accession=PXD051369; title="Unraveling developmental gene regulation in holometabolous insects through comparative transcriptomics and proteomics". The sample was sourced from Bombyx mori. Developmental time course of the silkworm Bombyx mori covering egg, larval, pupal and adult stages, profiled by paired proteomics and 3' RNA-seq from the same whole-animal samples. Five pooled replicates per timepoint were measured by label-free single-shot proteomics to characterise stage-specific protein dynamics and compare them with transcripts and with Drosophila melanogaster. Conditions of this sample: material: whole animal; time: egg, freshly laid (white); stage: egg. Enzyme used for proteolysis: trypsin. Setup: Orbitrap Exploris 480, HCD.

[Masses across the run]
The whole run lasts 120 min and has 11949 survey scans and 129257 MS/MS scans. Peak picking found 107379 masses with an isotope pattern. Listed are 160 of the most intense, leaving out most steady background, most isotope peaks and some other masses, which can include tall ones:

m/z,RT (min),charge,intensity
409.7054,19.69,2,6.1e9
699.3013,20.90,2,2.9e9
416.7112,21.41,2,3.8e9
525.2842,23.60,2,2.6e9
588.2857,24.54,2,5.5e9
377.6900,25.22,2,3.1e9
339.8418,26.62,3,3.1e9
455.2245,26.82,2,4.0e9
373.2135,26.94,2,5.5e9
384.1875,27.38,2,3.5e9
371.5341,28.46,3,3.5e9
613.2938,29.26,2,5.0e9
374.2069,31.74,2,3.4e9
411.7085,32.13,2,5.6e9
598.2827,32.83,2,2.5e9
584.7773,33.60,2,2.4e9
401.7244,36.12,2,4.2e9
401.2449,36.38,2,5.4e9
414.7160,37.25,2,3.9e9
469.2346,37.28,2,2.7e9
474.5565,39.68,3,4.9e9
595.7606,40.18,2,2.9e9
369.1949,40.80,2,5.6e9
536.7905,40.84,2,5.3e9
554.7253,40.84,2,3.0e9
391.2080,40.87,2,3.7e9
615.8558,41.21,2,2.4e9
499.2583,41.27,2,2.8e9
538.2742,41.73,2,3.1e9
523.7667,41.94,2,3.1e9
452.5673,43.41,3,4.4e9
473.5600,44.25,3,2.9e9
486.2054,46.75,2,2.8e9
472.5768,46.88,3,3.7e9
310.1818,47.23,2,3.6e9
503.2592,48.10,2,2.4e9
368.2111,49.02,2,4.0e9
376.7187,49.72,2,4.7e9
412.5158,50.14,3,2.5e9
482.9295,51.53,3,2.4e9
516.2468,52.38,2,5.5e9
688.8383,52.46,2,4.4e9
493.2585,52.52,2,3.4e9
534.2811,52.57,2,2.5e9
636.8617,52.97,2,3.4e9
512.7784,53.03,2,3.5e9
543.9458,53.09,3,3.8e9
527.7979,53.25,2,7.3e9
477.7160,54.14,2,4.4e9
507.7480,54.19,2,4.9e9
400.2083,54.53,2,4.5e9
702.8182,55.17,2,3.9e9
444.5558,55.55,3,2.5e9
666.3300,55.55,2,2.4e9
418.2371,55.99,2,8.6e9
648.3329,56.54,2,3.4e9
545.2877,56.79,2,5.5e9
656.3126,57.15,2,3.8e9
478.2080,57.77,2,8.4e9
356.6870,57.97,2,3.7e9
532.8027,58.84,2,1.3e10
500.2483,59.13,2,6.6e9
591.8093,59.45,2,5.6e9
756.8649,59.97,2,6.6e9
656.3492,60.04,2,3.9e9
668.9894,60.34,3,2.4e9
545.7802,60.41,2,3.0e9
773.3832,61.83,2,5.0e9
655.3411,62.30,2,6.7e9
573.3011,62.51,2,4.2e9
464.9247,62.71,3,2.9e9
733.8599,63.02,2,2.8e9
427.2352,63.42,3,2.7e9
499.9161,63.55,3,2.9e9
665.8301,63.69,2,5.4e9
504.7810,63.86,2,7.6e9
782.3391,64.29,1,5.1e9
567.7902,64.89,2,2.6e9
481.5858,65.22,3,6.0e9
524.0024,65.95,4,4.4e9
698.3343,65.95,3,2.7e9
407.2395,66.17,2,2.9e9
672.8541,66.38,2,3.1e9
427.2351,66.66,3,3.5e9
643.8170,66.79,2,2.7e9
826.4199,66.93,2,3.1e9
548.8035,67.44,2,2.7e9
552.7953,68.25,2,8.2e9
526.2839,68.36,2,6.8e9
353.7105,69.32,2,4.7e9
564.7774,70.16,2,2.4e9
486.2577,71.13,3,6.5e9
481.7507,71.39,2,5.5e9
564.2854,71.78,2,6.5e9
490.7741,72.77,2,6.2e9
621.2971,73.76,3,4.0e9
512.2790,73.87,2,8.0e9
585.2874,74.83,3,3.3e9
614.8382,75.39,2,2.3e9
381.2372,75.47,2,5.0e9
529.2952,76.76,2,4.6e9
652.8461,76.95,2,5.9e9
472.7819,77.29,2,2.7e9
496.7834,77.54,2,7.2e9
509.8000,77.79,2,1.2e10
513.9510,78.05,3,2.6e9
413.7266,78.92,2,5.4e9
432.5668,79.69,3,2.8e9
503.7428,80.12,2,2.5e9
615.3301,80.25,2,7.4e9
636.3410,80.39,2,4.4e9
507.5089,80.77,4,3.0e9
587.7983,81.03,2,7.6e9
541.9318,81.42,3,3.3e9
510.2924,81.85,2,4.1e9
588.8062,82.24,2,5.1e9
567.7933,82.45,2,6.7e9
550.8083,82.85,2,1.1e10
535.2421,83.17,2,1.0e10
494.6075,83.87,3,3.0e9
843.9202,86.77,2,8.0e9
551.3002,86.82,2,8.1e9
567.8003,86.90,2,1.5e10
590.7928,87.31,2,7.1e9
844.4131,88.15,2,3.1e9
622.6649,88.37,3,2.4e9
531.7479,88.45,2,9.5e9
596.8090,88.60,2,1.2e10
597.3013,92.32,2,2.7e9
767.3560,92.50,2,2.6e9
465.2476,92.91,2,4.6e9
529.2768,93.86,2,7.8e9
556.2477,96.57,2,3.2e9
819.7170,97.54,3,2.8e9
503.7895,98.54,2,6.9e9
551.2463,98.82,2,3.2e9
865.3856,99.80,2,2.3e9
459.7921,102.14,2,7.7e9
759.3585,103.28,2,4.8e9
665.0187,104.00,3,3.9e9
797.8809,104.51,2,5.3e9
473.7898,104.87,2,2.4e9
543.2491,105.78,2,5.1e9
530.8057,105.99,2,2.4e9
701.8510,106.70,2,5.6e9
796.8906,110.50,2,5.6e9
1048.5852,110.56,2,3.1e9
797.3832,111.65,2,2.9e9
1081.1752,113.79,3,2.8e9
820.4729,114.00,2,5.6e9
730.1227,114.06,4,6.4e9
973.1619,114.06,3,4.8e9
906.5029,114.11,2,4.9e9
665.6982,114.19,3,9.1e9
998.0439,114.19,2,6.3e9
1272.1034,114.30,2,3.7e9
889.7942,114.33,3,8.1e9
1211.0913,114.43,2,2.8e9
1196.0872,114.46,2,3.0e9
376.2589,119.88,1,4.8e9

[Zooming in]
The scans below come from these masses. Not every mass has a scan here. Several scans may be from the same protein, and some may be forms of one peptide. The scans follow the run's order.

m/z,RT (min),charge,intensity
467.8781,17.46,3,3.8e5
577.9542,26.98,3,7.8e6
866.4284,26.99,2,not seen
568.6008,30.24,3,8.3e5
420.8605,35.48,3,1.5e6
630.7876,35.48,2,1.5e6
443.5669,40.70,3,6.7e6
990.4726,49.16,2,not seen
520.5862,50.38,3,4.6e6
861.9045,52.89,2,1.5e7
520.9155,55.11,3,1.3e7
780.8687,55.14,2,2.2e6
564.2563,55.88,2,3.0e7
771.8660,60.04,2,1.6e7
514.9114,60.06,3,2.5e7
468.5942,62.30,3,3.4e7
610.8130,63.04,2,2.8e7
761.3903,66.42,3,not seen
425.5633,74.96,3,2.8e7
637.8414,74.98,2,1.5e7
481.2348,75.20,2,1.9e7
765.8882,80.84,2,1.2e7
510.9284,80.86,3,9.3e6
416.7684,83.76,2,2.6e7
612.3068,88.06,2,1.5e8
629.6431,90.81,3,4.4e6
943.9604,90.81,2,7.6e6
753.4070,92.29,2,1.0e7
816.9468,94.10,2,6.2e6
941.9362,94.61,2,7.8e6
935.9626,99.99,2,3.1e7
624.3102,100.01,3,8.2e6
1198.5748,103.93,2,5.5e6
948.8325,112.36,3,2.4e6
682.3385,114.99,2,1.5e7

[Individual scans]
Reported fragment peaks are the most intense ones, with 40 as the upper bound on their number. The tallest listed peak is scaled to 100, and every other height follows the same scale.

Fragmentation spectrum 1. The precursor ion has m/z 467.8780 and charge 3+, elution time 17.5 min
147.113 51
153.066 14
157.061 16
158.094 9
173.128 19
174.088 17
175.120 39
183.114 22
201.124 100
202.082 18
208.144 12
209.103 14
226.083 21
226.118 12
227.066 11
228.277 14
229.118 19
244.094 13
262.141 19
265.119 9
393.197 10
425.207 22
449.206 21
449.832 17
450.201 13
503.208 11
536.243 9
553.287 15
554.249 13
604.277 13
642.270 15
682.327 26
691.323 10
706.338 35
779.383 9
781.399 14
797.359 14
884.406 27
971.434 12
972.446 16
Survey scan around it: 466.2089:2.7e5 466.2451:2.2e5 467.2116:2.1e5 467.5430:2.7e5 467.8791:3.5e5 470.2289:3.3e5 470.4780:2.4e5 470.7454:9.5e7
Likeliest peptide: VENSSSDKEYDK with an M+1 precursor [very high]
Annotation: 147.113 is y1 | 262.141 is y2 | 425.207 is y3 | 554.249 is y4 | 682.327 is y5 | 797.359 is y6 | 884.406 is y7 | 971.434 is y8 | 229.118 is b2 | 536.243 is y4-H2O | 642.270 is y11-H2O++ | 201.124 is a2 | 174.088 is internal NS-CO | 202.082 is internal NS | 226.083 is internal EN-H2O | 244.094 is internal EN | 972.446 is y8 isotope

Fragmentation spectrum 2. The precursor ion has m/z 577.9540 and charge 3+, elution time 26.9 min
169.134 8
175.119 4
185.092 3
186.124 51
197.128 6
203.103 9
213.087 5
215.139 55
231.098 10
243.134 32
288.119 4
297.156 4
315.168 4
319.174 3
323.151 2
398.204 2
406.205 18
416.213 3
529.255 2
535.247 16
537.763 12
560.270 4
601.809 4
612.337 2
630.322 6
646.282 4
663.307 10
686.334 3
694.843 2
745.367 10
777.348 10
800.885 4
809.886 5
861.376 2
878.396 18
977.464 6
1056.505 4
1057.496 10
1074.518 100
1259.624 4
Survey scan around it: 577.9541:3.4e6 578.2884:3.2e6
Likeliest peptide: IETEGKPVTNQESSGR [very high]
Annotation: 175.119 is y1 | 319.174 is y3 | 406.205 is y4 | 535.247 is y5 | 663.307 is y6 | 777.348 is y7 | 878.396 is y8 | 977.464 is y9 | 1074.518 is y10 | 537.763 is y10++ | 601.809 is y11++ | 1259.624 is y12 | 630.322 is y12++ | 694.843 is y13++ | 745.367 is y14++ | 809.886 is y15++ | 243.134 is b2 | 646.282 is y6-NH3 | 323.151 is y6-H2O++ | 861.376 is y8-NH3 | 1056.505 is y10-H2O | 1057.496 is y10-NH3 | 529.255 is y10-NH3++ | 686.334 is y13-NH3++ | 800.885 is y15-H2O++ | 215.139 is a2 | 169.134 is internal PV-CO | 186.124 is internal GK | 197.128 is internal PV | 203.103 is internal ET-CO | 213.087 is internal ET-H2O | 231.098 is internal ET | 288.119 is internal TEG | 297.156 is internal EGK-H2O | 315.168 is internal EGK | 416.213 is internal TEGK

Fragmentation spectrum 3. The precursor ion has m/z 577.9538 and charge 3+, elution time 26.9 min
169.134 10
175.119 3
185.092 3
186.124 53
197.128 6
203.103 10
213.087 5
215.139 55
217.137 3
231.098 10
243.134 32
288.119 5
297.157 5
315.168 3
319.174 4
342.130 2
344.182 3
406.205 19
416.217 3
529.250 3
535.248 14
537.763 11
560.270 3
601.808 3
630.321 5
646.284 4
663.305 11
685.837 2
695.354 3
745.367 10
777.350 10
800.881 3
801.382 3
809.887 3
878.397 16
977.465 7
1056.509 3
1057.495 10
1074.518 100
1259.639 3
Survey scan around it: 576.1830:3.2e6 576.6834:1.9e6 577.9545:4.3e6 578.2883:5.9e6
Same precursor as scan 2 and at about the same time. The peaks in common include that scan's y9, y10, y10++, y11++, y12, y12++, y14++ and y15++.
Likeliest peptide: IETEGKPVTNQESSGR [very high]
Annotation: 175.119 is y1 | 319.174 is y3 | 406.205 is y4 | 535.248 is y5 | 663.305 is y6 | 777.350 is y7 | 878.397 is y8 | 977.465 is y9 | 1074.518 is y10 | 537.763 is y10++ | 601.808 is y11++ | 1259.639 is y12 | 630.321 is y12++ | 745.367 is y14++ | 809.887 is y15++ | 243.134 is b2 | 344.182 is b3 | 646.284 is y6-NH3 | 1056.509 is y10-H2O | 1057.495 is y10-NH3 | 529.250 is y10-NH3++ | 685.837 is y13-H2O++ | 800.881 is y15-H2O++ | 801.382 is y15-NH3++ | 215.139 is a2 | 169.134 is internal PV-CO | 186.124 is internal GK | 197.128 is internal PV | 203.103 is internal ET-CO | 213.087 is internal ET-H2O | 231.098 is internal ET | 288.119 is internal TEG | 297.157 is internal EGK-H2O | 315.168 is internal EGK | 416.217 is internal TEGK

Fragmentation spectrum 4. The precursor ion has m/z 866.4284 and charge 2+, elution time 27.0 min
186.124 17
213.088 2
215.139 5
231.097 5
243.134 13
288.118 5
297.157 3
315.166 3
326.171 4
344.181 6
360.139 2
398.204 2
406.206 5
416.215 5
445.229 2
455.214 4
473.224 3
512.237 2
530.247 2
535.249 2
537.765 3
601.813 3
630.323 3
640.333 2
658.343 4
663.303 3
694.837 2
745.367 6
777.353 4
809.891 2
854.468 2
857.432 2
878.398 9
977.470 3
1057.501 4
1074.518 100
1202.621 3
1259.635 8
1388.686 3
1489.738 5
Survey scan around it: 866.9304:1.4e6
Same neutral mass as scan 2, at another charge and at about the same time. The peaks in common include scan 2's y10, y10++, y11++, y12, y12++, y13++, y14++ and y15++.
Likeliest peptide: IETEGKPVTNQESSGR [very high]
Annotation: 406.206 is y4 | 535.249 is y5 | 663.303 is y6 | 777.353 is y7 | 878.398 is y8 | 977.470 is y9 | 1074.518 is y10 | 537.765 is y10++ | 1202.621 is y11 | 601.813 is y11++ | 1259.635 is y12 | 630.323 is y12++ | 1388.686 is y13 | 694.837 is y13++ | 1489.738 is y14 | 745.367 is y14++ | 809.891 is y15++ | 243.134 is b2 | 344.181 is b3 | 473.224 is b4 | 530.247 is b5 | 658.343 is b6 | 854.468 is b8 | 1057.501 is y10-NH3 | 326.171 is b3-H2O | 455.214 is b4-H2O | 512.237 is b5-H2O | 640.333 is b6-H2O | 215.139 is a2 | 445.229 is a4 | 857.432 is parent-H2O++ | 186.124 is internal GK | 213.088 is internal ET-H2O | 231.097 is internal ET | 288.118 is internal TEG | 297.157 is internal EGK-H2O | 315.166 is internal EGK | 360.139 is internal ETE | 416.215 is internal TEGK

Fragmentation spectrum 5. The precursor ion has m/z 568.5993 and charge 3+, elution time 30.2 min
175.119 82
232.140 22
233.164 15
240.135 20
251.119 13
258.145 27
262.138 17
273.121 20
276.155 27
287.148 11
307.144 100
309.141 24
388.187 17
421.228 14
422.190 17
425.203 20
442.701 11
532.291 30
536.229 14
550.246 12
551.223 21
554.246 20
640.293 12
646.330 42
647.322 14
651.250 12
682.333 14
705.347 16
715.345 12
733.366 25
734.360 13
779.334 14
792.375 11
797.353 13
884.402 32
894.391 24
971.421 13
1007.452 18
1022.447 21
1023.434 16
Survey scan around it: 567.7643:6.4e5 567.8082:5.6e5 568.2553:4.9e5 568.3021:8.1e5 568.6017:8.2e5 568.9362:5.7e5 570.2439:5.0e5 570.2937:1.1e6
Likeliest peptide: FRVENSSSDKEYDK [very high]
Annotation: 262.138 is y2 | 425.203 is y3 | 554.246 is y4 | 682.333 is y5 | 797.353 is y6 | 884.402 is y7 | 442.701 is y7++ | 971.421 is y8 | 532.291 is b4 | 646.330 is b5 | 733.366 is b6 | 1022.447 is b9 | 640.293 is b11++ | 779.334 is b13++ | 536.229 is y4-H2O | 287.148 is b2-NH3 | 715.345 is b6-H2O

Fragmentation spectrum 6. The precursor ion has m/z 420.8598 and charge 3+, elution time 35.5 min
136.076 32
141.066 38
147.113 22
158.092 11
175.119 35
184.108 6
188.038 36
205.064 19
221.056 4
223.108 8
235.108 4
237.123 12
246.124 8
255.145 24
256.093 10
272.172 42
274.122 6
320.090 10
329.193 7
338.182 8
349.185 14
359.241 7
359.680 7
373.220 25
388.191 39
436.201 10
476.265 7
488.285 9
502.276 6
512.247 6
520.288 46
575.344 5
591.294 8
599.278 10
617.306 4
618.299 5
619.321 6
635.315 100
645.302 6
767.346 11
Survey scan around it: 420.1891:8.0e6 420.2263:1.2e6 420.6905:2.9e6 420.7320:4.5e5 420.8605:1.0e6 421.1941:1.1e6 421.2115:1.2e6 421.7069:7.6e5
Likeliest peptide: KC[Carbamidomethyl]FPESYSSR [very high]
Annotation: 175.119 is y1 | 349.185 is y3 | 512.247 is y4 | 599.278 is y5 | 436.201 is b3 | 158.092 is y1-NH3 | 136.076 is immonium Y

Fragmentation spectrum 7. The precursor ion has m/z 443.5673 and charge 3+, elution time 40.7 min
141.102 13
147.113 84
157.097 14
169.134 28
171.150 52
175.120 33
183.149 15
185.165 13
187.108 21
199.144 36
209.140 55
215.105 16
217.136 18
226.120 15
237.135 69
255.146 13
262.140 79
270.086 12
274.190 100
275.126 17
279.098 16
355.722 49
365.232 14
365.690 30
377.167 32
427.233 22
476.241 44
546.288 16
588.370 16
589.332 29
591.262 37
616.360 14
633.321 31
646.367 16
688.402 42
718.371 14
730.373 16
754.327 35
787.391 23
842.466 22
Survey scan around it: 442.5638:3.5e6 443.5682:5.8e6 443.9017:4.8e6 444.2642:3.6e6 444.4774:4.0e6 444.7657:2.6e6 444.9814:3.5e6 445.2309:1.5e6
Likeliest peptide: HVKPLYDVDDK [very high]
Annotation: 147.113 is y1 | 262.140 is y2 | 377.167 is y3 | 476.241 is y4 | 591.262 is y5 | 754.327 is y6 | 237.135 is b2 | 365.232 is b3 | 427.233 is b7++ | 209.140 is a2

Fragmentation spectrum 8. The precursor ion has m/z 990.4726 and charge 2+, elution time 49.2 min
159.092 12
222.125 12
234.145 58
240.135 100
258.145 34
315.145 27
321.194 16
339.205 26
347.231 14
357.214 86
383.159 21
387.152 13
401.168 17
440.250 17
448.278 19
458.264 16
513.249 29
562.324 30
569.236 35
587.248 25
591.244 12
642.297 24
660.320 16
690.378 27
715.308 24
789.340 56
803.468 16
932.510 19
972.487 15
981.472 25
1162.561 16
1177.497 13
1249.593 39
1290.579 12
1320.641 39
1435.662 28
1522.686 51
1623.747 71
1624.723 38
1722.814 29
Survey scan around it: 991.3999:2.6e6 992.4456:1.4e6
Likeliest peptide: EKVTSDASDDEIQNTISK [very high]
Annotation: 234.145 is y2 | 347.231 is y3 | 448.278 is y4 | 562.324 is y5 | 690.378 is y6 | 803.468 is y7 | 932.510 is y8 | 1162.561 is y10 | 1249.593 is y11 | 1320.641 is y12 | 1435.662 is y13 | 1522.686 is y14 | 1623.747 is y15 | 1722.814 is y16 | 258.145 is b2 | 357.214 is b3 | 458.264 is b4 | 660.320 is b6 | 1177.497 is b11 | 1290.579 is b12 | 240.135 is b2-H2O | 339.205 is b3-H2O | 440.250 is b4-H2O | 981.472 is parent-H2O++

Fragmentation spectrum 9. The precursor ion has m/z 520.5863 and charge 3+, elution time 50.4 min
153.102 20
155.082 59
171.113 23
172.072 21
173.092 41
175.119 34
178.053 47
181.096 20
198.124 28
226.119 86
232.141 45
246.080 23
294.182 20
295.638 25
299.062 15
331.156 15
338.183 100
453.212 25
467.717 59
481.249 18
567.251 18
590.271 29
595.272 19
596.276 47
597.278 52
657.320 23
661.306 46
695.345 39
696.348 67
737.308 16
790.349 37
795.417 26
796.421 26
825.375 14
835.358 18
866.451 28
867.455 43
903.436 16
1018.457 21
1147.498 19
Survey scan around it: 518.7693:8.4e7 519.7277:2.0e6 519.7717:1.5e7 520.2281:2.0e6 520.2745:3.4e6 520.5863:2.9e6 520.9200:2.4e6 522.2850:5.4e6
Likeliest peptide: KNGLEDLEAHDYR [very high]
Annotation: 175.119 is y1 | 338.183 is y2 | 453.212 is y3 | 590.271 is y4 | 295.638 is y4++ | 661.306 is y5 | 331.156 is y5++ | 790.349 is y6 | 903.436 is y7 | 1018.457 is y8 | 1147.498 is y9 | 657.320 is b6 | 226.119 is b2-NH3 | 198.124 is b4-H2O++

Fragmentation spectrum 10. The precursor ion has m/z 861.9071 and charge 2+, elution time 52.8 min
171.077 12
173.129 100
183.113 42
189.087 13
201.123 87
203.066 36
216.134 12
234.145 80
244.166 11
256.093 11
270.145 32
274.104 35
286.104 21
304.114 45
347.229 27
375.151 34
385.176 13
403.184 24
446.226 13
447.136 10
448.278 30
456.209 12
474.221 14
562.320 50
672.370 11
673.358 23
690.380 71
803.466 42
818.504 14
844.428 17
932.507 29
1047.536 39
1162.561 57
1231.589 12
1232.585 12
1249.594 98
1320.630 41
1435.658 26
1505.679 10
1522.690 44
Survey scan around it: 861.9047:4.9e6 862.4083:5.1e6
Against scan 8, this peptide measures about 257.13 Da lighter. The peaks in common include that scan's y6, y7, y8, y10, y11, y12, y13 and y14. Moved by the same mass: that scan's b6 to 403.184 (b4 here).
Likeliest peptide: VTSDASDDEIQNTISK [very high]
Annotation: 234.145 is y2 | 347.229 is y3 | 448.278 is y4 | 562.320 is y5 | 690.380 is y6 | 803.466 is y7 | 932.507 is y8 | 1047.536 is y9 | 1162.561 is y10 | 1249.594 is y11 | 1320.630 is y12 | 1435.658 is y13 | 1522.690 is y14 | 201.123 is b2 | 403.184 is b4 | 474.221 is b5 | 216.134 is y2-H2O | 672.370 is y6-H2O | 673.358 is y6-NH3 | 1231.589 is y11-H2O | 183.113 is b2-H2O | 270.145 is b3-H2O | 385.176 is b4-H2O | 456.209 is b5-H2O | 173.129 is a2 | 446.226 is a5 | 171.077 is internal TS-H2O | 189.087 is internal TS | 203.066 is internal SD | 256.093 is internal SDA-H2O | 274.104 is internal SDA | 286.104 is internal TSD-H2O | 304.114 is internal TSD | 375.151 is internal TSDA | 447.136 is internal SDDE | 1232.585 is y11-H2O isotope

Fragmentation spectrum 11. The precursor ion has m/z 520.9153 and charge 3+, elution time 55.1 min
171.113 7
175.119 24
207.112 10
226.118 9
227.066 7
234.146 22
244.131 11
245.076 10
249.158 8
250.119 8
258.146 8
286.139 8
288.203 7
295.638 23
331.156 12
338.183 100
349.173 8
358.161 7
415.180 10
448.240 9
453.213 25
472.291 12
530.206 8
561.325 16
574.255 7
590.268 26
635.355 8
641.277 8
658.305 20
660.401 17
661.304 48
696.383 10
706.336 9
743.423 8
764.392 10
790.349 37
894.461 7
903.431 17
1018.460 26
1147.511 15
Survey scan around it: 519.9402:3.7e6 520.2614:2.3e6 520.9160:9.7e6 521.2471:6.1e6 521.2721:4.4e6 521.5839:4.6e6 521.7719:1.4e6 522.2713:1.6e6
Compared with scan 9, this peptide measures about 0.99 Da heavier. Shared peaks include scan 9's y4, y4++, y5, y5++, y6, y7, y8 and y9. Moved by the same mass: that scan's b6 to 658.305.
Likeliest peptide: KN[Deamidated]GLEDLEAHDYR [high]
Annotation: 175.119 is y1 | 338.183 is y2 | 453.213 is y3 | 590.268 is y4 | 295.638 is y4++ | 661.304 is y5 | 331.156 is y5++ | 790.349 is y6 | 903.431 is y7 | 1018.460 is y8 | 1147.511 is y9 | 574.255 is y9++ | 244.131 is b2 | 658.305 is b6 | 226.118 is b2-H2O | 641.277 is b6-NH3 | 171.113 is internal GL | 227.066 is internal ED-H2O | 245.076 is internal ED | 286.139 is internal N[Deamidated]GL | 358.161 is internal LED | 415.180 is internal N[Deamidated]GLE

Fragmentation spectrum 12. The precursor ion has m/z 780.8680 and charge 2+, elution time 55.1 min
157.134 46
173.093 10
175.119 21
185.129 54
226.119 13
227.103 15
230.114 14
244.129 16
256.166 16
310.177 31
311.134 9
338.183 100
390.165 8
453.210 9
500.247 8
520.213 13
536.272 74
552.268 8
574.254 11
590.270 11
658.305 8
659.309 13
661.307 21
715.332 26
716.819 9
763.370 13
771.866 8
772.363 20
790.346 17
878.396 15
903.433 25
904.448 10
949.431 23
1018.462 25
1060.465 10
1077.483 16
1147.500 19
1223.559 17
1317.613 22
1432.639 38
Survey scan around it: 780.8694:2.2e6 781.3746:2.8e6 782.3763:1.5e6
The same neutral mass as scan 11, at another charge and at about the same time. Recurring here: that scan's y3, y4, y5, y6, y7, y8, y9 and y9++.
Likeliest peptide: KN[Deamidated]GLEDLEAHDYR [very high]
Annotation: 175.119 is y1 | 338.183 is y2 | 453.210 is y3 | 590.270 is y4 | 661.307 is y5 | 790.346 is y6 | 903.433 is y7 | 1018.462 is y8 | 1147.500 is y9 | 574.254 is y9++ | 1317.613 is y11 | 659.309 is y11++ | 1432.639 is y12 | 716.819 is y12++ | 244.129 is b2 | 658.305 is b6 | 1223.559 is b11 | 226.119 is b2-H2O | 227.103 is b2-NH3 | 771.866 is parent-H2O++ | 772.363 is parent-NH3++

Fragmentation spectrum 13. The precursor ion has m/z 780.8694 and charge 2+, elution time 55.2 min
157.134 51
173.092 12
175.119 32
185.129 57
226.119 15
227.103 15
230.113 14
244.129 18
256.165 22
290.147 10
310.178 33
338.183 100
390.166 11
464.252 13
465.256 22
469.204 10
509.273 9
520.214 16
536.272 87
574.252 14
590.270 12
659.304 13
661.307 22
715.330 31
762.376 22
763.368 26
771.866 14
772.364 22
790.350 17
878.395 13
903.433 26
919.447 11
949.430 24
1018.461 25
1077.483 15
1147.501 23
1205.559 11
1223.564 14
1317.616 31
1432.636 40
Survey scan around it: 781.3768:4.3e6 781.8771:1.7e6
The same neutral mass as scan 11, at another charge and at about the same time. Recurring here: scan 11's y2, y4, y5, y6, y7, y8, y9 and y9++.
Likeliest peptide: KN[Deamidated]GLEDLEAHDYR [very high]
Annotation: 175.119 is y1 | 338.183 is y2 | 590.270 is y4 | 661.307 is y5 | 790.350 is y6 | 903.433 is y7 | 1018.461 is y8 | 1147.501 is y9 | 574.252 is y9++ | 1317.616 is y11 | 659.304 is y11++ | 1432.636 is y12 | 244.129 is b2 | 1223.564 is b11 | 226.119 is b2-H2O | 227.103 is b2-NH3 | 771.866 is parent-H2O++ | 772.364 is parent-NH3++

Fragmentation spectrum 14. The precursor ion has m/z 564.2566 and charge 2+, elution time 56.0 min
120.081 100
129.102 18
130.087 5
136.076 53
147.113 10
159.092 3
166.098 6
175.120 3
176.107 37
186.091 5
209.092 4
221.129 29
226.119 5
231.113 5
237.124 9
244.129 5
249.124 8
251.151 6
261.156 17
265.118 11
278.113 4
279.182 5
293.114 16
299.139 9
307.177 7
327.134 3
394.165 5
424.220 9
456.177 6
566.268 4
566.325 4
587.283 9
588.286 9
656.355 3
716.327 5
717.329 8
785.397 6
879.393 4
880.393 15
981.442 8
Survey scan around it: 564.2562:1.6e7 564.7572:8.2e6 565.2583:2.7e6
Likeliest peptide: FTYEYYNK [very high]
Annotation: 147.113 is y1 | 261.156 is y2 | 424.220 is y3 | 587.283 is y4 | 716.327 is y5 | 879.393 is y6 | 249.124 is b2 | 129.102 is y1-H2O | 130.087 is y1-NH3 | 244.129 is y2-NH3 | 231.113 is b2-H2O | 221.129 is a2 | 237.124 is internal TY-CO | 265.118 is internal TY | 278.113 is internal YN | 293.114 is internal YE | 299.139 is internal YY-CO | 327.134 is internal YY | 456.177 is internal YEY | 120.081 is immonium F | 136.076 is immonium Y

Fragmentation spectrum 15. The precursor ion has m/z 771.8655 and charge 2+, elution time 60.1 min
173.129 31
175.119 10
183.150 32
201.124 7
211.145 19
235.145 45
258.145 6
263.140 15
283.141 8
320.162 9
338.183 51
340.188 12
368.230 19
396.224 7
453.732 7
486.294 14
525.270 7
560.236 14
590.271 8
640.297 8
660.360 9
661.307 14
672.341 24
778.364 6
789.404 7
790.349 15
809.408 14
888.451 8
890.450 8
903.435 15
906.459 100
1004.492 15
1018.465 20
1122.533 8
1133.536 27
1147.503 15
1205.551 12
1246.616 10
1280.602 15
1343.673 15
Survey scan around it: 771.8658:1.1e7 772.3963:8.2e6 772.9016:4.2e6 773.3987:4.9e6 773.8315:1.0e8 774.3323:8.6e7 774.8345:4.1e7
Compared with scan 9, the neutral mass is about 17.02 Da lighter. The peaks in common include that scan's y1, y2, y4, y5, y6, y7, y8 and y9. Shifted by that mass: that scan's b6 to 640.297.
Likeliest peptide: KN[Ammonia-loss]GLEDLEAHDYR [moderate]
Annotation: 175.119 is y1 | 338.183 is y2 | 590.271 is y4 | 661.307 is y5 | 790.349 is y6 | 903.435 is y7 | 1018.465 is y8 | 1147.503 is y9 | 283.141 is b3 | 396.224 is b4 | 525.270 is b5 | 640.297 is b6 | 1205.551 is b11 | 368.230 is a4

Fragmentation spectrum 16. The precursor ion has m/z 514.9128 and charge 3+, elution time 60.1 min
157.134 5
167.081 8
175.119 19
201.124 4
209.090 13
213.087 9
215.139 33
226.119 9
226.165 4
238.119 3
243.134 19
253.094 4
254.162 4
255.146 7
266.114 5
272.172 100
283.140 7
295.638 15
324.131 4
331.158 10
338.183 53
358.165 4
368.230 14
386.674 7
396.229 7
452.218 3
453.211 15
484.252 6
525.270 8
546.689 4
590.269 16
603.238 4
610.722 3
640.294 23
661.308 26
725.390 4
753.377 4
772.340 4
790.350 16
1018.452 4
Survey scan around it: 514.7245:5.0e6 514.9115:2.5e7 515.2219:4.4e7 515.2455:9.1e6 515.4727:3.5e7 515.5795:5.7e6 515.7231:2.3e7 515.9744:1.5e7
Relative to scan 9, this peptide measures about 17.02 Da lighter. Shared peaks include scan 9's y2, y3, y4, y4++, y5, y5++, y6 and y8. Moved by the same mass: scan 9's b6 to 640.294.
Likeliest peptide: KN[Ammonia-loss]GLEDLEAHDYR [moderate]
Annotation: 175.119 is y1 | 338.183 is y2 | 453.211 is y3 | 590.269 is y4 | 295.638 is y4++ | 661.308 is y5 | 331.158 is y5++ | 790.350 is y6 | 452.218 is y7++ | 1018.452 is y8 | 226.119 is b2 | 283.140 is b3 | 396.229 is b4 | 525.270 is b5 | 640.294 is b6 | 753.377 is b7 | 772.340 is y6-H2O | 386.674 is y6-H2O++ | 209.090 is b2-NH3 | 266.114 is b3-NH3 | 255.146 is a3 | 368.230 is a4 | 215.139 is internal LE-CO | 243.134 is internal LE | 253.094 is internal HD | 324.131 is internal AHD

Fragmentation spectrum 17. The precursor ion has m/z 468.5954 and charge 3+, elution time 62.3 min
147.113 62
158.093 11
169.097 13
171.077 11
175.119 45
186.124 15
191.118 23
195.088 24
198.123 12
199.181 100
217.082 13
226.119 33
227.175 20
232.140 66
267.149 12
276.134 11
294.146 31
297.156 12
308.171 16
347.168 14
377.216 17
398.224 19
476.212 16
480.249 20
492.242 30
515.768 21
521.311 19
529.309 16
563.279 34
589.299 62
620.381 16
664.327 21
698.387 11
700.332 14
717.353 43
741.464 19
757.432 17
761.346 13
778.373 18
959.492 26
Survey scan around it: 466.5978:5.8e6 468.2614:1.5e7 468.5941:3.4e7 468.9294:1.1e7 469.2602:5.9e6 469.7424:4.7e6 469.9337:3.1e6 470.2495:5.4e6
Likeliest peptide: KTDTSLHVFNLK with an M+1 precursor [moderate]
Annotation: 147.113 is y1 | 521.311 is y4 | 620.381 is y5 | 757.432 is y6 | 563.279 is b10-H2O++

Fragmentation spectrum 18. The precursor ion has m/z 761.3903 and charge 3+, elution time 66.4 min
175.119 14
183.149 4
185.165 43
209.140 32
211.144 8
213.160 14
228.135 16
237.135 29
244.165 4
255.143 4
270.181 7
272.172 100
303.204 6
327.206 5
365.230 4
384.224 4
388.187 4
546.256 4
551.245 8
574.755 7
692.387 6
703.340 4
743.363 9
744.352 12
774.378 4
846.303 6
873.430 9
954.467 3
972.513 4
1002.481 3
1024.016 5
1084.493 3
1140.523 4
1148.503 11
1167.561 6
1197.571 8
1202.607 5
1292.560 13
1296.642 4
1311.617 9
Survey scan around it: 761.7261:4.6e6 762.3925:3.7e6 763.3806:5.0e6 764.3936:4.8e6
Likeliest peptide: HVKPLYDVDDKVC[Carbamidomethyl]IVNDPR [high]
Annotation: 175.119 is y1 | 272.172 is y2 | 873.430 is y7 | 237.135 is b2 | 365.230 is b3 | 255.143 is y2-NH3 | 209.140 is a2 | 183.149 is internal PL-CO | 185.165 is internal IV-CO | 211.144 is internal PL | 213.160 is internal IV | 327.206 is internal IVN

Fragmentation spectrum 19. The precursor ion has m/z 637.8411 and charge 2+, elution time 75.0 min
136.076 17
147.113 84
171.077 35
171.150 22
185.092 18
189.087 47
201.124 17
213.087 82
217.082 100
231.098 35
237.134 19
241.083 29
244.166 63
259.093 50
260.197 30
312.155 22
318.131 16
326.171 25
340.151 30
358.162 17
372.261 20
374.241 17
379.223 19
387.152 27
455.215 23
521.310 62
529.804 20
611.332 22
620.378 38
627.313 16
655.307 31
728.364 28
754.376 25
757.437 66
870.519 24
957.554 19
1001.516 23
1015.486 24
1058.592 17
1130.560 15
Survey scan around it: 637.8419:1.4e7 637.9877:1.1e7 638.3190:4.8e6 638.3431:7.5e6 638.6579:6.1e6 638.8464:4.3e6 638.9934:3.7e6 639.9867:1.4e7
Likeliest peptide: TDTSLHVFNLK [very high]
Annotation: 147.113 is y1 | 260.197 is y2 | 374.241 is y3 | 521.310 is y4 | 620.378 is y5 | 757.437 is y6 | 379.223 is y6++ | 870.519 is y7 | 957.554 is y8 | 529.804 is y9++ | 217.082 is b2 | 318.131 is b3 | 655.307 is b6 | 754.376 is b7 | 1015.486 is b9 | 387.152 is b4-H2O | 189.087 is a2 | 627.313 is a6 | 201.124 is internal SL | 237.134 is internal HV
Probably co-isolated: EEVVPDLEEEELEKPK, charge 3, m/z 637.98; its peaks: 244.166 is y2 | 259.093 is b2 | 358.162 is b3 | 372.261 is y3 | 1001.516 is y8 | 1130.560 is y9

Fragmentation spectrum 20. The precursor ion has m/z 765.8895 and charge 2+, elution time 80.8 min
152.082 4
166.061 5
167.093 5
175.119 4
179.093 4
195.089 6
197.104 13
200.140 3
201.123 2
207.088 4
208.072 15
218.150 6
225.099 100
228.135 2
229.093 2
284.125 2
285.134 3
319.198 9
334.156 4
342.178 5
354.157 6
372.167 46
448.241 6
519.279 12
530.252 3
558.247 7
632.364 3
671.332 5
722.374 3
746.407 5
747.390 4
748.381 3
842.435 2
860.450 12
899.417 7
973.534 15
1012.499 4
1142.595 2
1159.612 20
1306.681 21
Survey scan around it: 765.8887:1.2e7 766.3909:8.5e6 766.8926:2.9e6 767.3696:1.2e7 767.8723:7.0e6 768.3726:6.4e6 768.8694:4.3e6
Likeliest peptide: SHFWLNNIAETAK [very high]
Annotation: 218.150 is y2 | 319.198 is y3 | 448.241 is y4 | 519.279 is y5 | 632.364 is y6 | 746.407 is y7 | 860.450 is y8 | 973.534 is y9 | 1159.612 is y10 | 1306.681 is y11 | 722.374 is y12++ | 225.099 is b2 | 372.167 is b3 | 558.247 is b4 | 671.332 is b5 | 899.417 is b7 | 1012.499 is b8 | 200.140 is y2-H2O | 201.123 is y2-NH3 | 842.435 is y8-H2O | 1142.595 is y10-NH3 | 207.088 is b2-H2O | 354.157 is b3-H2O | 197.104 is a2 | 530.252 is a4 | 228.135 is internal LN | 229.093 is internal NN | 285.134 is internal HF | 334.156 is internal FW | 342.178 is internal LNN

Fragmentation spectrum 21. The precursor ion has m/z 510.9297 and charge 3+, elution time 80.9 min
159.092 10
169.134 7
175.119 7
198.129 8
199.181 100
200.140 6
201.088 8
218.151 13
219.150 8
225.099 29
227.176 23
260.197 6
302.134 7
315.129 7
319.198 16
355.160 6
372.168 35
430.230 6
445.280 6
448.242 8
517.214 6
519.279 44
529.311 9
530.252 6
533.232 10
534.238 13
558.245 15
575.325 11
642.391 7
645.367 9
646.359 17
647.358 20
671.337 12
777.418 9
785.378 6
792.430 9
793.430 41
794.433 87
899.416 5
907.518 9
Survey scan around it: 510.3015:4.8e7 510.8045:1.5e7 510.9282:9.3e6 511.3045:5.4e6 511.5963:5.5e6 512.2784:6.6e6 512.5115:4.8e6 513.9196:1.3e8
The same neutral mass as scan 20, at another charge and at about the same time. Recurring here: that scan's b3, b4, b5, b7, y2, y3, y4 and y5.
Likeliest peptide: SHFWLNNIAETAK [very high]
Annotation: 218.151 is y2 | 319.198 is y3 | 448.242 is y4 | 519.279 is y5 | 225.099 is b2 | 372.168 is b3 | 558.245 is b4 | 671.337 is b5 | 785.378 is b6 | 899.416 is b7 | 200.140 is y2-H2O | 430.230 is y4-H2O | 530.252 is a4 | 302.134 is internal AET | 159.092 is immonium W

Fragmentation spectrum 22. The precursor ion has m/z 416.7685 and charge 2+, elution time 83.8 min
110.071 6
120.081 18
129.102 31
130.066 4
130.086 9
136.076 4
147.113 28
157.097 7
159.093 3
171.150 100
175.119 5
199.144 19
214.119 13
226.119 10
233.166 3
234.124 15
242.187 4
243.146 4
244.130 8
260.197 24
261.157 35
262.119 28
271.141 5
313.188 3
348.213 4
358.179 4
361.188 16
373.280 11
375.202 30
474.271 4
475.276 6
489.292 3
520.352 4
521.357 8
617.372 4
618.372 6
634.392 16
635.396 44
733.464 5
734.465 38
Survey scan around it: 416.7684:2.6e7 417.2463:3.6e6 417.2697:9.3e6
Likeliest peptide: VVNFLLK [very high]
Annotation: 147.113 is y1 | 260.197 is y2 | 373.280 is y3 | 520.352 is y4 | 634.392 is y5 | 733.464 is y6 | 199.144 is b2 | 313.188 is b3 | 129.102 is y1-H2O | 130.086 is y1-NH3 | 242.187 is y2-H2O | 617.372 is y5-NH3 | 171.150 is a2 | 214.119 is internal VN | 234.124 is internal NF-CO | 262.119 is internal NF | 361.188 is internal VNF | 375.202 is internal NFL | 474.271 is internal VNFL | 120.081 is immonium F

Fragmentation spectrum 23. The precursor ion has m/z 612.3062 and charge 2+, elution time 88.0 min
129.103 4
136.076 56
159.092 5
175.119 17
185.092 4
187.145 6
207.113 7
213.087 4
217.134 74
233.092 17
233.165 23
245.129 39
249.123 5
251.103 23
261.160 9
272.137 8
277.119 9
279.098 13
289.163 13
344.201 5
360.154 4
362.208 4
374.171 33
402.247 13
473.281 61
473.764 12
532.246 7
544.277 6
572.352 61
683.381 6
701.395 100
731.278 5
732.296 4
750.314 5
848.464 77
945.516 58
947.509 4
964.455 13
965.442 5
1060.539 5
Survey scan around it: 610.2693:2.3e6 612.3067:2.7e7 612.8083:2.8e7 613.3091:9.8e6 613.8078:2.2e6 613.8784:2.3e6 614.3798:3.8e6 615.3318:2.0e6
Likeliest peptide: YDPFEVAINR [very high]
Annotation: 175.119 is y1 | 289.163 is y2 | 402.247 is y3 | 473.281 is y4 | 572.352 is y5 | 701.395 is y6 | 848.464 is y7 | 945.516 is y8 | 1060.539 is y9 | 279.098 is b2 | 272.137 is y2-NH3 | 683.381 is y6-H2O | 251.103 is a2 | 185.092 is internal DP-CO | 213.087 is internal DP | 217.134 is internal PF-CO | 245.129 is internal PF | 249.123 is internal FE-CO | 277.119 is internal FE | 360.154 is internal DPF | 374.171 is internal PFE | 544.277 is internal PFEVA | 136.076 is immonium Y

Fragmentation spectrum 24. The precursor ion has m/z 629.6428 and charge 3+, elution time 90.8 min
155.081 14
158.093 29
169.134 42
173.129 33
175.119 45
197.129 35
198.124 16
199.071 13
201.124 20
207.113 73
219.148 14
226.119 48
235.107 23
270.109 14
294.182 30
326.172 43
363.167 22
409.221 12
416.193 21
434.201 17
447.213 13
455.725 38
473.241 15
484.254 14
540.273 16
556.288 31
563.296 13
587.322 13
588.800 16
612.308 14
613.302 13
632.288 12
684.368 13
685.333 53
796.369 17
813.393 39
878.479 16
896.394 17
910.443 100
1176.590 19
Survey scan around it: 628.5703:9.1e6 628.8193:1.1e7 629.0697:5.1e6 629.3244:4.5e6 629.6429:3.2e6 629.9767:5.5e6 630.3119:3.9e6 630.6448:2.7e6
Likeliest peptide: AYQVM[Oxidation]GPLTPQEFYAR [very high]
Annotation: 175.119 is y1 | 409.221 is y3 | 556.288 is y4 | 685.333 is y5 | 813.393 is y6 | 910.443 is y7 | 455.725 is y7++ | 235.107 is b2 | 363.167 is b3 | 158.093 is y1-NH3 | 796.369 is y6-NH3 | 447.213 is y7-NH3++ | 207.113 is a2 | 155.081 is internal GP | 198.124 is internal PQ-CO | 226.119 is internal PQ

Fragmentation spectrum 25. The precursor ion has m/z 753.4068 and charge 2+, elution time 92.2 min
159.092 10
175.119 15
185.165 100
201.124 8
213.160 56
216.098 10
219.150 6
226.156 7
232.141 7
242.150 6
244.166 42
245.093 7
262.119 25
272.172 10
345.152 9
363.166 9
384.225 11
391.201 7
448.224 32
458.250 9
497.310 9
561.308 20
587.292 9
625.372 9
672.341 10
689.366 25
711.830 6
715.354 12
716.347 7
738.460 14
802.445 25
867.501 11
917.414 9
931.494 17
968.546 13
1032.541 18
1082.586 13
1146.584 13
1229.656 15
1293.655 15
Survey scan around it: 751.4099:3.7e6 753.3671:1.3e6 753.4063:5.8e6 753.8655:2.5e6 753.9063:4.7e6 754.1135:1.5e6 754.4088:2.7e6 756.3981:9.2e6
Likeliest peptide: LVFNTEIQIGM[Oxidation]PK [very high]
Annotation: 244.166 is y2 | 391.201 is y3 | 448.224 is y4 | 561.308 is y5 | 689.366 is y6 | 802.445 is y7 | 931.494 is y8 | 1032.541 is y9 | 1146.584 is y10 | 1293.655 is y11 | 213.160 is b2 | 226.156 is y2-H2O | 384.225 is y4-CH4SO | 497.310 is y5-CH4SO | 625.372 is y6-CH4SO | 672.341 is y6-NH3 | 867.501 is y8-CH4SO | 968.546 is y9-CH4SO | 1082.586 is y10-CH4SO | 1229.656 is y11-CH4SO | 185.165 is a2 | 216.098 is internal NT | 242.150 is internal IQ | 262.119 is internal FN | 363.166 is internal FNT

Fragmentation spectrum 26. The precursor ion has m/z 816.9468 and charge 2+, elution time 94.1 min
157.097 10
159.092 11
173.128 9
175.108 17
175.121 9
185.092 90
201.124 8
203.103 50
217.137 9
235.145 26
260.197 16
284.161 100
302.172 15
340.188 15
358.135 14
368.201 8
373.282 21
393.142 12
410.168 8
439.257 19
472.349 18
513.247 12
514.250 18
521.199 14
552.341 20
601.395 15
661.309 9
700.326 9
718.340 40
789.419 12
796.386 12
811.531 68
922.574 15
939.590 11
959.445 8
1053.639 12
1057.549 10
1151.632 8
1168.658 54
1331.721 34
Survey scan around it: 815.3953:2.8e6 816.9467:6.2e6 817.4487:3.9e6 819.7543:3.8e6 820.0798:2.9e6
Likeliest peptide: TTVYN[Deamidated]NQPIEVLIK [high]; or TTVYNN[Deamidated]QPIEVLIK [very low]
Localization is not certain.
Annotation, taking the likeliest candidate: 260.197 is y2 | 373.282 is y3 | 472.349 is y4 | 601.395 is y5 | 811.531 is y7 | 939.590 is y8 | 1053.639 is y9 | 1168.658 is y10 | 1331.721 is y11 | 203.103 is b2 | 302.172 is b3 | 1151.632 is y10-NH3 | 185.092 is b2-H2O | 284.161 is b3-H2O | 175.108 is a2 | 173.128 is internal TV-CO | 201.124 is internal TV | 340.188 is internal PIE | 358.135 is internal N[Deamidated]NQ | 393.142 is internal YN[Deamidated]N | 439.257 is internal PIEV | 521.199 is internal YN[Deamidated]NQ | 552.341 is internal PIEVL

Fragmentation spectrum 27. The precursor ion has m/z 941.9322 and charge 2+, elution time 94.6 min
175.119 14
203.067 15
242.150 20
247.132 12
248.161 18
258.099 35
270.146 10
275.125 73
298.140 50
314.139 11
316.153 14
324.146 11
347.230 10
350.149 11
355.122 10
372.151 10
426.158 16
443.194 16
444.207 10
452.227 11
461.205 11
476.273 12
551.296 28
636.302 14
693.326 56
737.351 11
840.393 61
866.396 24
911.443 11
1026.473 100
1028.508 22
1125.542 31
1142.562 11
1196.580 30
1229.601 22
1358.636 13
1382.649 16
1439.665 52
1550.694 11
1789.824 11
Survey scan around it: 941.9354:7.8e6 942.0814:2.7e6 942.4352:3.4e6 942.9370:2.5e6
Likeliest peptide: DSIQGGEAVWFGC[Carbamidomethyl]EVTK [very high]
Annotation: 248.161 is y2 | 347.230 is y3 | 476.273 is y4 | 636.302 is y5 | 693.326 is y6 | 840.393 is y7 | 1026.473 is y8 | 1125.542 is y9 | 1196.580 is y10 | 1382.649 is y12 | 1439.665 is y13 | 203.067 is b2 | 316.153 is b3 | 444.207 is b4 | 1550.694 is y14-NH3 | 298.140 is b3-H2O | 242.150 is internal IQ | 372.151 is internal QGGE

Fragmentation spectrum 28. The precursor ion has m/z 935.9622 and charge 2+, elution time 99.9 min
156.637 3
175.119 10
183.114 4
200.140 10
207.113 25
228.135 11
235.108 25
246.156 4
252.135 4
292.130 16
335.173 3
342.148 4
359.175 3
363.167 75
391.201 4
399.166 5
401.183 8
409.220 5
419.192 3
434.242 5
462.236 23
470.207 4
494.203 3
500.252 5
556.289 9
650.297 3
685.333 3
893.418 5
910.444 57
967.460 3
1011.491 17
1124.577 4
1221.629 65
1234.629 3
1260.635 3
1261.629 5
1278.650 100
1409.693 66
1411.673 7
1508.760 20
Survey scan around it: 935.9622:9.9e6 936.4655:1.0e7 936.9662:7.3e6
Against scan 24, the neutral mass is about 16.00 Da lighter. Shared peaks include that scan's b2, b3, y1, y3, y4, y5 and y7.
Likeliest peptide: AYQVMGPLTPQEFYAR [very high]
Annotation: 175.119 is y1 | 246.156 is y2 | 409.220 is y3 | 556.289 is y4 | 685.333 is y5 | 910.444 is y7 | 1011.491 is y8 | 1124.577 is y9 | 1221.629 is y10 | 1278.650 is y11 | 1409.693 is y12 | 1508.760 is y13 | 235.108 is b2 | 363.167 is b3 | 462.236 is b4 | 650.297 is b6 | 893.418 is y7-NH3 | 1260.635 is y11-H2O | 1261.629 is y11-NH3 | 207.113 is a2 | 335.173 is a3 | 434.242 is a4 | 200.140 is internal QV-CO | 228.135 is internal QV | 292.130 is internal YQ | 359.175 is internal QVM | 391.201 is internal YQV

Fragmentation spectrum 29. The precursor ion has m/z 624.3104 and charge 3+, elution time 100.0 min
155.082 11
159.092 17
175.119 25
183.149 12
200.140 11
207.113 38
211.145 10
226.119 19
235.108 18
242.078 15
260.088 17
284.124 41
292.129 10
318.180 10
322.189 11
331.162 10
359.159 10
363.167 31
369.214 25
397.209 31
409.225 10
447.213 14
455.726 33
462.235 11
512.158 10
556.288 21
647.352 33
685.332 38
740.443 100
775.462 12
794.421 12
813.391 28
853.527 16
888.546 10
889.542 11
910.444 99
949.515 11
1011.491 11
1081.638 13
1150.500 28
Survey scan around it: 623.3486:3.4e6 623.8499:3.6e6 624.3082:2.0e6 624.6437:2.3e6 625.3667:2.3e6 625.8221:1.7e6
The same neutral mass as scan 28, in a different charge state and at about the same time. Shared peaks include scan 28's b2, b3, b4, y1, y4, y5, y7 and y8.
Likeliest peptide: AYQVMGPLTPQEFYAR [very high]
Annotation: 175.119 is y1 | 556.288 is y4 | 685.332 is y5 | 813.391 is y6 | 910.444 is y7 | 455.726 is y7++ | 1011.491 is y8 | 235.108 is b2 | 363.167 is b3 | 462.235 is b4 | 447.213 is y7-NH3++ | 207.113 is a2 | 155.082 is internal GP | 183.149 is internal PL-CO | 211.145 is internal PL | 226.119 is internal PQ | 292.129 is internal YQ | 369.214 is internal GPLT

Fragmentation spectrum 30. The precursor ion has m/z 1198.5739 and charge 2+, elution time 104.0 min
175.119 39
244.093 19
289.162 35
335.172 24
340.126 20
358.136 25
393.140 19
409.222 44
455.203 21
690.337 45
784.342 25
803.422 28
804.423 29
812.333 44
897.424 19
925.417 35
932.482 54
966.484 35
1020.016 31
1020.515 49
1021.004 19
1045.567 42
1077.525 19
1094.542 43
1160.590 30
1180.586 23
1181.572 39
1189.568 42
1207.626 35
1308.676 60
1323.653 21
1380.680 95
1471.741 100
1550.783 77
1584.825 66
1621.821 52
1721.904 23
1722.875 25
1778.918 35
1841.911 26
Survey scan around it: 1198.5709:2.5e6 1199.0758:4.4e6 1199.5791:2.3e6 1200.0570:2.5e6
Likeliest peptide: ENNPYGHLYTLQYLGNMVGGR [very high]
Annotation: 175.119 is y1 | 289.162 is y3 | 690.337 is y7 | 803.422 is y8 | 966.484 is y9 | 1094.542 is y10 | 1207.626 is y11 | 1308.676 is y12 | 1471.741 is y13 | 1584.825 is y14 | 1778.918 is y16 | 1020.016 is y18++ | 244.093 is b2 | 358.136 is b3 | 812.333 is b7 | 925.417 is b8 | 1077.525 is y10-NH3 | 340.126 is b3-H2O | 784.342 is a7 | 897.424 is a8 | 1189.568 is parent-H2O++ | 455.203 is internal PYGH | 1020.515 is y18++ isotope
Probably co-isolated: GYGDYGYAGLGYDIGAASALEASR, charge 2, m/z 1199.05; its peaks: 393.140 is b4 | 804.423 is y8 | 932.482 is y10 | 1045.567 is y11 | 1160.590 is y12 | 1323.653 is y13 | 1380.680 is y14 | 1550.783 is y16 | 1621.821 is y17 | 1841.911 is y19

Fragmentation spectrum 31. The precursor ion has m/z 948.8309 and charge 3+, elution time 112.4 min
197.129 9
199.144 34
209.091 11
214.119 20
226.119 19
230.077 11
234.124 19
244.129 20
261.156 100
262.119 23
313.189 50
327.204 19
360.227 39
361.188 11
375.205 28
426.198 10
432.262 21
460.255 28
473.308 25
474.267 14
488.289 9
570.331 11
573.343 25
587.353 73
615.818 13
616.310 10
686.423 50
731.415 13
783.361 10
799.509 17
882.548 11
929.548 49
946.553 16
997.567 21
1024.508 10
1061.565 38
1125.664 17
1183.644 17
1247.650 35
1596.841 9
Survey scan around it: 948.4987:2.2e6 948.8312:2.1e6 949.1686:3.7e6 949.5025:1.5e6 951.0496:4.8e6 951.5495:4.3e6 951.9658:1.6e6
Likeliest peptide: VVNFLLKDPVNDGGQWDM[Oxidation]LVNLVNK with an M+1 precursor [very high]
Annotation: 261.156 is y2 | 360.227 is y3 | 473.308 is y4 | 587.353 is y5 | 799.509 is y7 | 946.553 is y8 | 1061.565 is y9 | 1247.650 is y10 | 199.144 is b2 | 313.189 is b3 | 460.255 is b4 | 573.343 is b5 | 686.423 is b6 | 929.548 is b8 | 1125.664 is b10 | 1596.841 is b15 | 244.129 is y2-NH3 | 570.331 is y5-NH3 | 882.548 is y8-CH4SO | 997.567 is y9-CH4SO | 1183.644 is y10-CH4SO | 615.818 is y10-NH3++ | 432.262 is a4 | 197.129 is internal PV | 214.119 is internal VN | 230.077 is internal ND | 234.124 is internal NF-CO | 262.119 is internal NF | 327.204 is internal LVN | 361.188 is internal VNF | 375.205 is internal NFL | 426.198 is internal DPVN | 488.289 is internal NFLL

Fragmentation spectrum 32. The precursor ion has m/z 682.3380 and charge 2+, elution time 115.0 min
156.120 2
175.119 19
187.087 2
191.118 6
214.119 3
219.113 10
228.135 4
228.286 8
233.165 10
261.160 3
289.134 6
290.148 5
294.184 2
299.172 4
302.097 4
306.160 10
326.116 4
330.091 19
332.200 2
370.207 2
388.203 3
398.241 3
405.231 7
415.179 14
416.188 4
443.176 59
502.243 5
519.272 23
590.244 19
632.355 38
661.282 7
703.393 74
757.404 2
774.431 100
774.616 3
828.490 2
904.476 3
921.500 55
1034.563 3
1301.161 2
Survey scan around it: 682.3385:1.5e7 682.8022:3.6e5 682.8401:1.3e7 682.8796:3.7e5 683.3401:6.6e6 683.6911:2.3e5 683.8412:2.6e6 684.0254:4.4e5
Likeliest peptide: C[Pyro-carbamidomethyl]WLFAALNVMR [moderate]
Annotation: 175.119 is y1 | 306.160 is y2 | 405.231 is y3 | 519.272 is y4 | 632.355 is y5 | 703.393 is y6 | 774.431 is y7 | 921.500 is y8 | 330.091 is b2 | 443.176 is b3 | 590.244 is b4 | 661.282 is b5 | 289.134 is y2-NH3 | 388.203 is y3-NH3 | 502.243 is y4-NH3 | 757.404 is y7-NH3 | 904.476 is y8-NH3 | 302.097 is a2 | 415.179 is a3 | 191.118 is internal FA-CO | 214.119 is internal NV | 219.113 is internal FA | 228.135 is internal LN | 233.165 is internal LF-CO | 261.160 is internal LF | 290.148 is internal FAA | 299.172 is internal ALN | 332.200 is internal LFA | 370.207 is internal AALN | 398.241 is internal ALNV

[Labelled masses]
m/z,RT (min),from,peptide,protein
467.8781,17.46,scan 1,VENSSSDKEYDK with an M+1 precursor,Bleomycin hydrolase (A0A8R2M3A8)
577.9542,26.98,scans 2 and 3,IETEGKPVTNQESSGR,Bleomycin hydrolase (A0A8R2M3A8)
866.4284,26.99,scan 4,IETEGKPVTNQESSGR,Bleomycin hydrolase (A0A8R2M3A8)
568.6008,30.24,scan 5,FRVENSSSDKEYDK,Bleomycin hydrolase (A0A8R2M3A8)
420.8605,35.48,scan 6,KC[Carbamidomethyl]FPESYSSR,Bleomycin hydrolase (A0A8R2M3A8)
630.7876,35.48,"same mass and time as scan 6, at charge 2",KC[Carbamidomethyl]FPESYSSR,Bleomycin hydrolase (A0A8R2M3A8)
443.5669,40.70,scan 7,HVKPLYDVDDK,Bleomycin hydrolase (A0A8R2M3A8)
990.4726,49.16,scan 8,EKVTSDASDDEIQNTISK,Bleomycin hydrolase (A0A8R2M3A8)
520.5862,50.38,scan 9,KNGLEDLEAHDYR,Bleomycin hydrolase (A0A8R2M3A8)
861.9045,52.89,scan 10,VTSDASDDEIQNTISK,Bleomycin hydrolase (A0A8R2M3A8)
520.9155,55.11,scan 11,KN[Deamidated]GLEDLEAHDYR,Bleomycin hydrolase (A0A8R2M3A8)
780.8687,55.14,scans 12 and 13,KN[Deamidated]GLEDLEAHDYR,Bleomycin hydrolase (A0A8R2M3A8)
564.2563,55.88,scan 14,FTYEYYNK,Bleomycin hydrolase (A0A8R2M3A8)
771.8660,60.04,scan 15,KN[Ammonia-loss]GLEDLEAHDYR (uncertain),"Bleomycin hydrolase (A0A8R2M3A8), if the peptide is right"
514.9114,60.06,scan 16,KN[Ammonia-loss]GLEDLEAHDYR (uncertain),"Bleomycin hydrolase (A0A8R2M3A8), if the peptide is right"
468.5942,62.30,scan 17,KTDTSLHVFNLK with an M+1 precursor (uncertain),"Bleomycin hydrolase (A0A8R2M3A8), if the peptide is right"
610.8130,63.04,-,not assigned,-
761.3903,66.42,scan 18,HVKPLYDVDDKVC[Carbamidomethyl]IVNDPR,Bleomycin hydrolase (A0A8R2M3A8)
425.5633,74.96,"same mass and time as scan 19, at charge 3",TDTSLHVFNLK,Bleomycin hydrolase (A0A8R2M3A8)
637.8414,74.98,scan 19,TDTSLHVFNLK,Bleomycin hydrolase (A0A8R2M3A8)
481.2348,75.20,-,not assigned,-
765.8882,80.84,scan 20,SHFWLNNIAETAK,Bleomycin hydrolase (A0A8R2M3A8)
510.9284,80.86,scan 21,SHFWLNNIAETAK,Bleomycin hydrolase (A0A8R2M3A8)
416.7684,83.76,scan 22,VVNFLLK,Bleomycin hydrolase (A0A8R2M3A8)
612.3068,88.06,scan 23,YDPFEVAINR,Bleomycin hydrolase (A0A8R2M3A8)
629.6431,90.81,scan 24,AYQVM[Oxidation]GPLTPQEFYAR,Bleomycin hydrolase (A0A8R2M3A8)
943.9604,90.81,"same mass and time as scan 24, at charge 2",AYQVM[Oxidation]GPLTPQEFYAR,Bleomycin hydrolase (A0A8R2M3A8)
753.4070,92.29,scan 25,LVFNTEIQIGM[Oxidation]PK,Bleomycin hydrolase (A0A8R2M3A8)
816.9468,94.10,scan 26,TTVYN[Deamidated]NQPIEVLIK (site uncertain),Bleomycin hydrolase (A0A8R2M3A8)
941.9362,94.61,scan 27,DSIQGGEAVWFGC[Carbamidomethyl]EVTK,Bleomycin hydrolase (A0A8R2M3A8)
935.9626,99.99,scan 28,AYQVMGPLTPQEFYAR,Bleomycin hydrolase (A0A8R2M3A8)
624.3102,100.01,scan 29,AYQVMGPLTPQEFYAR,Bleomycin hydrolase (A0A8R2M3A8)
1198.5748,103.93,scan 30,ENNPYGHLYTLQYLGNMVGGR,Bleomycin hydrolase (A0A8R2M3A8)
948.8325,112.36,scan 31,VVNFLLKDPVNDGGQWDM[Oxidation]LVNLVNK with an M+1 precursor,Bleomycin hydrolase (A0A8R2M3A8)
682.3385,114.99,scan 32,C[Pyro-carbamidomethyl]WLFAALNVMR (uncertain),"Bleomycin hydrolase (A0A8R2M3A8), if the peptide is right"

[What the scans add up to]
- Scans 1, 2, 3, 4, 5, 6, 7, 8, 9, 10, 11, 12, 13, 14, 18, 19, 20, 21, 22, 23, 24, 25, 26, 27, 28, 29, 30 and 31: 20 peptides of Bleomycin hydrolase (A0A8R2M3A8). These scans cover residues 55-64, 67-93, 132-144, 153-177, 184-193, 215-232, 252-259, 262-331, 335-351, 356-381 and 412-425 of its 481 residues. Scans 15, 16, 17 and 32 may belong here too.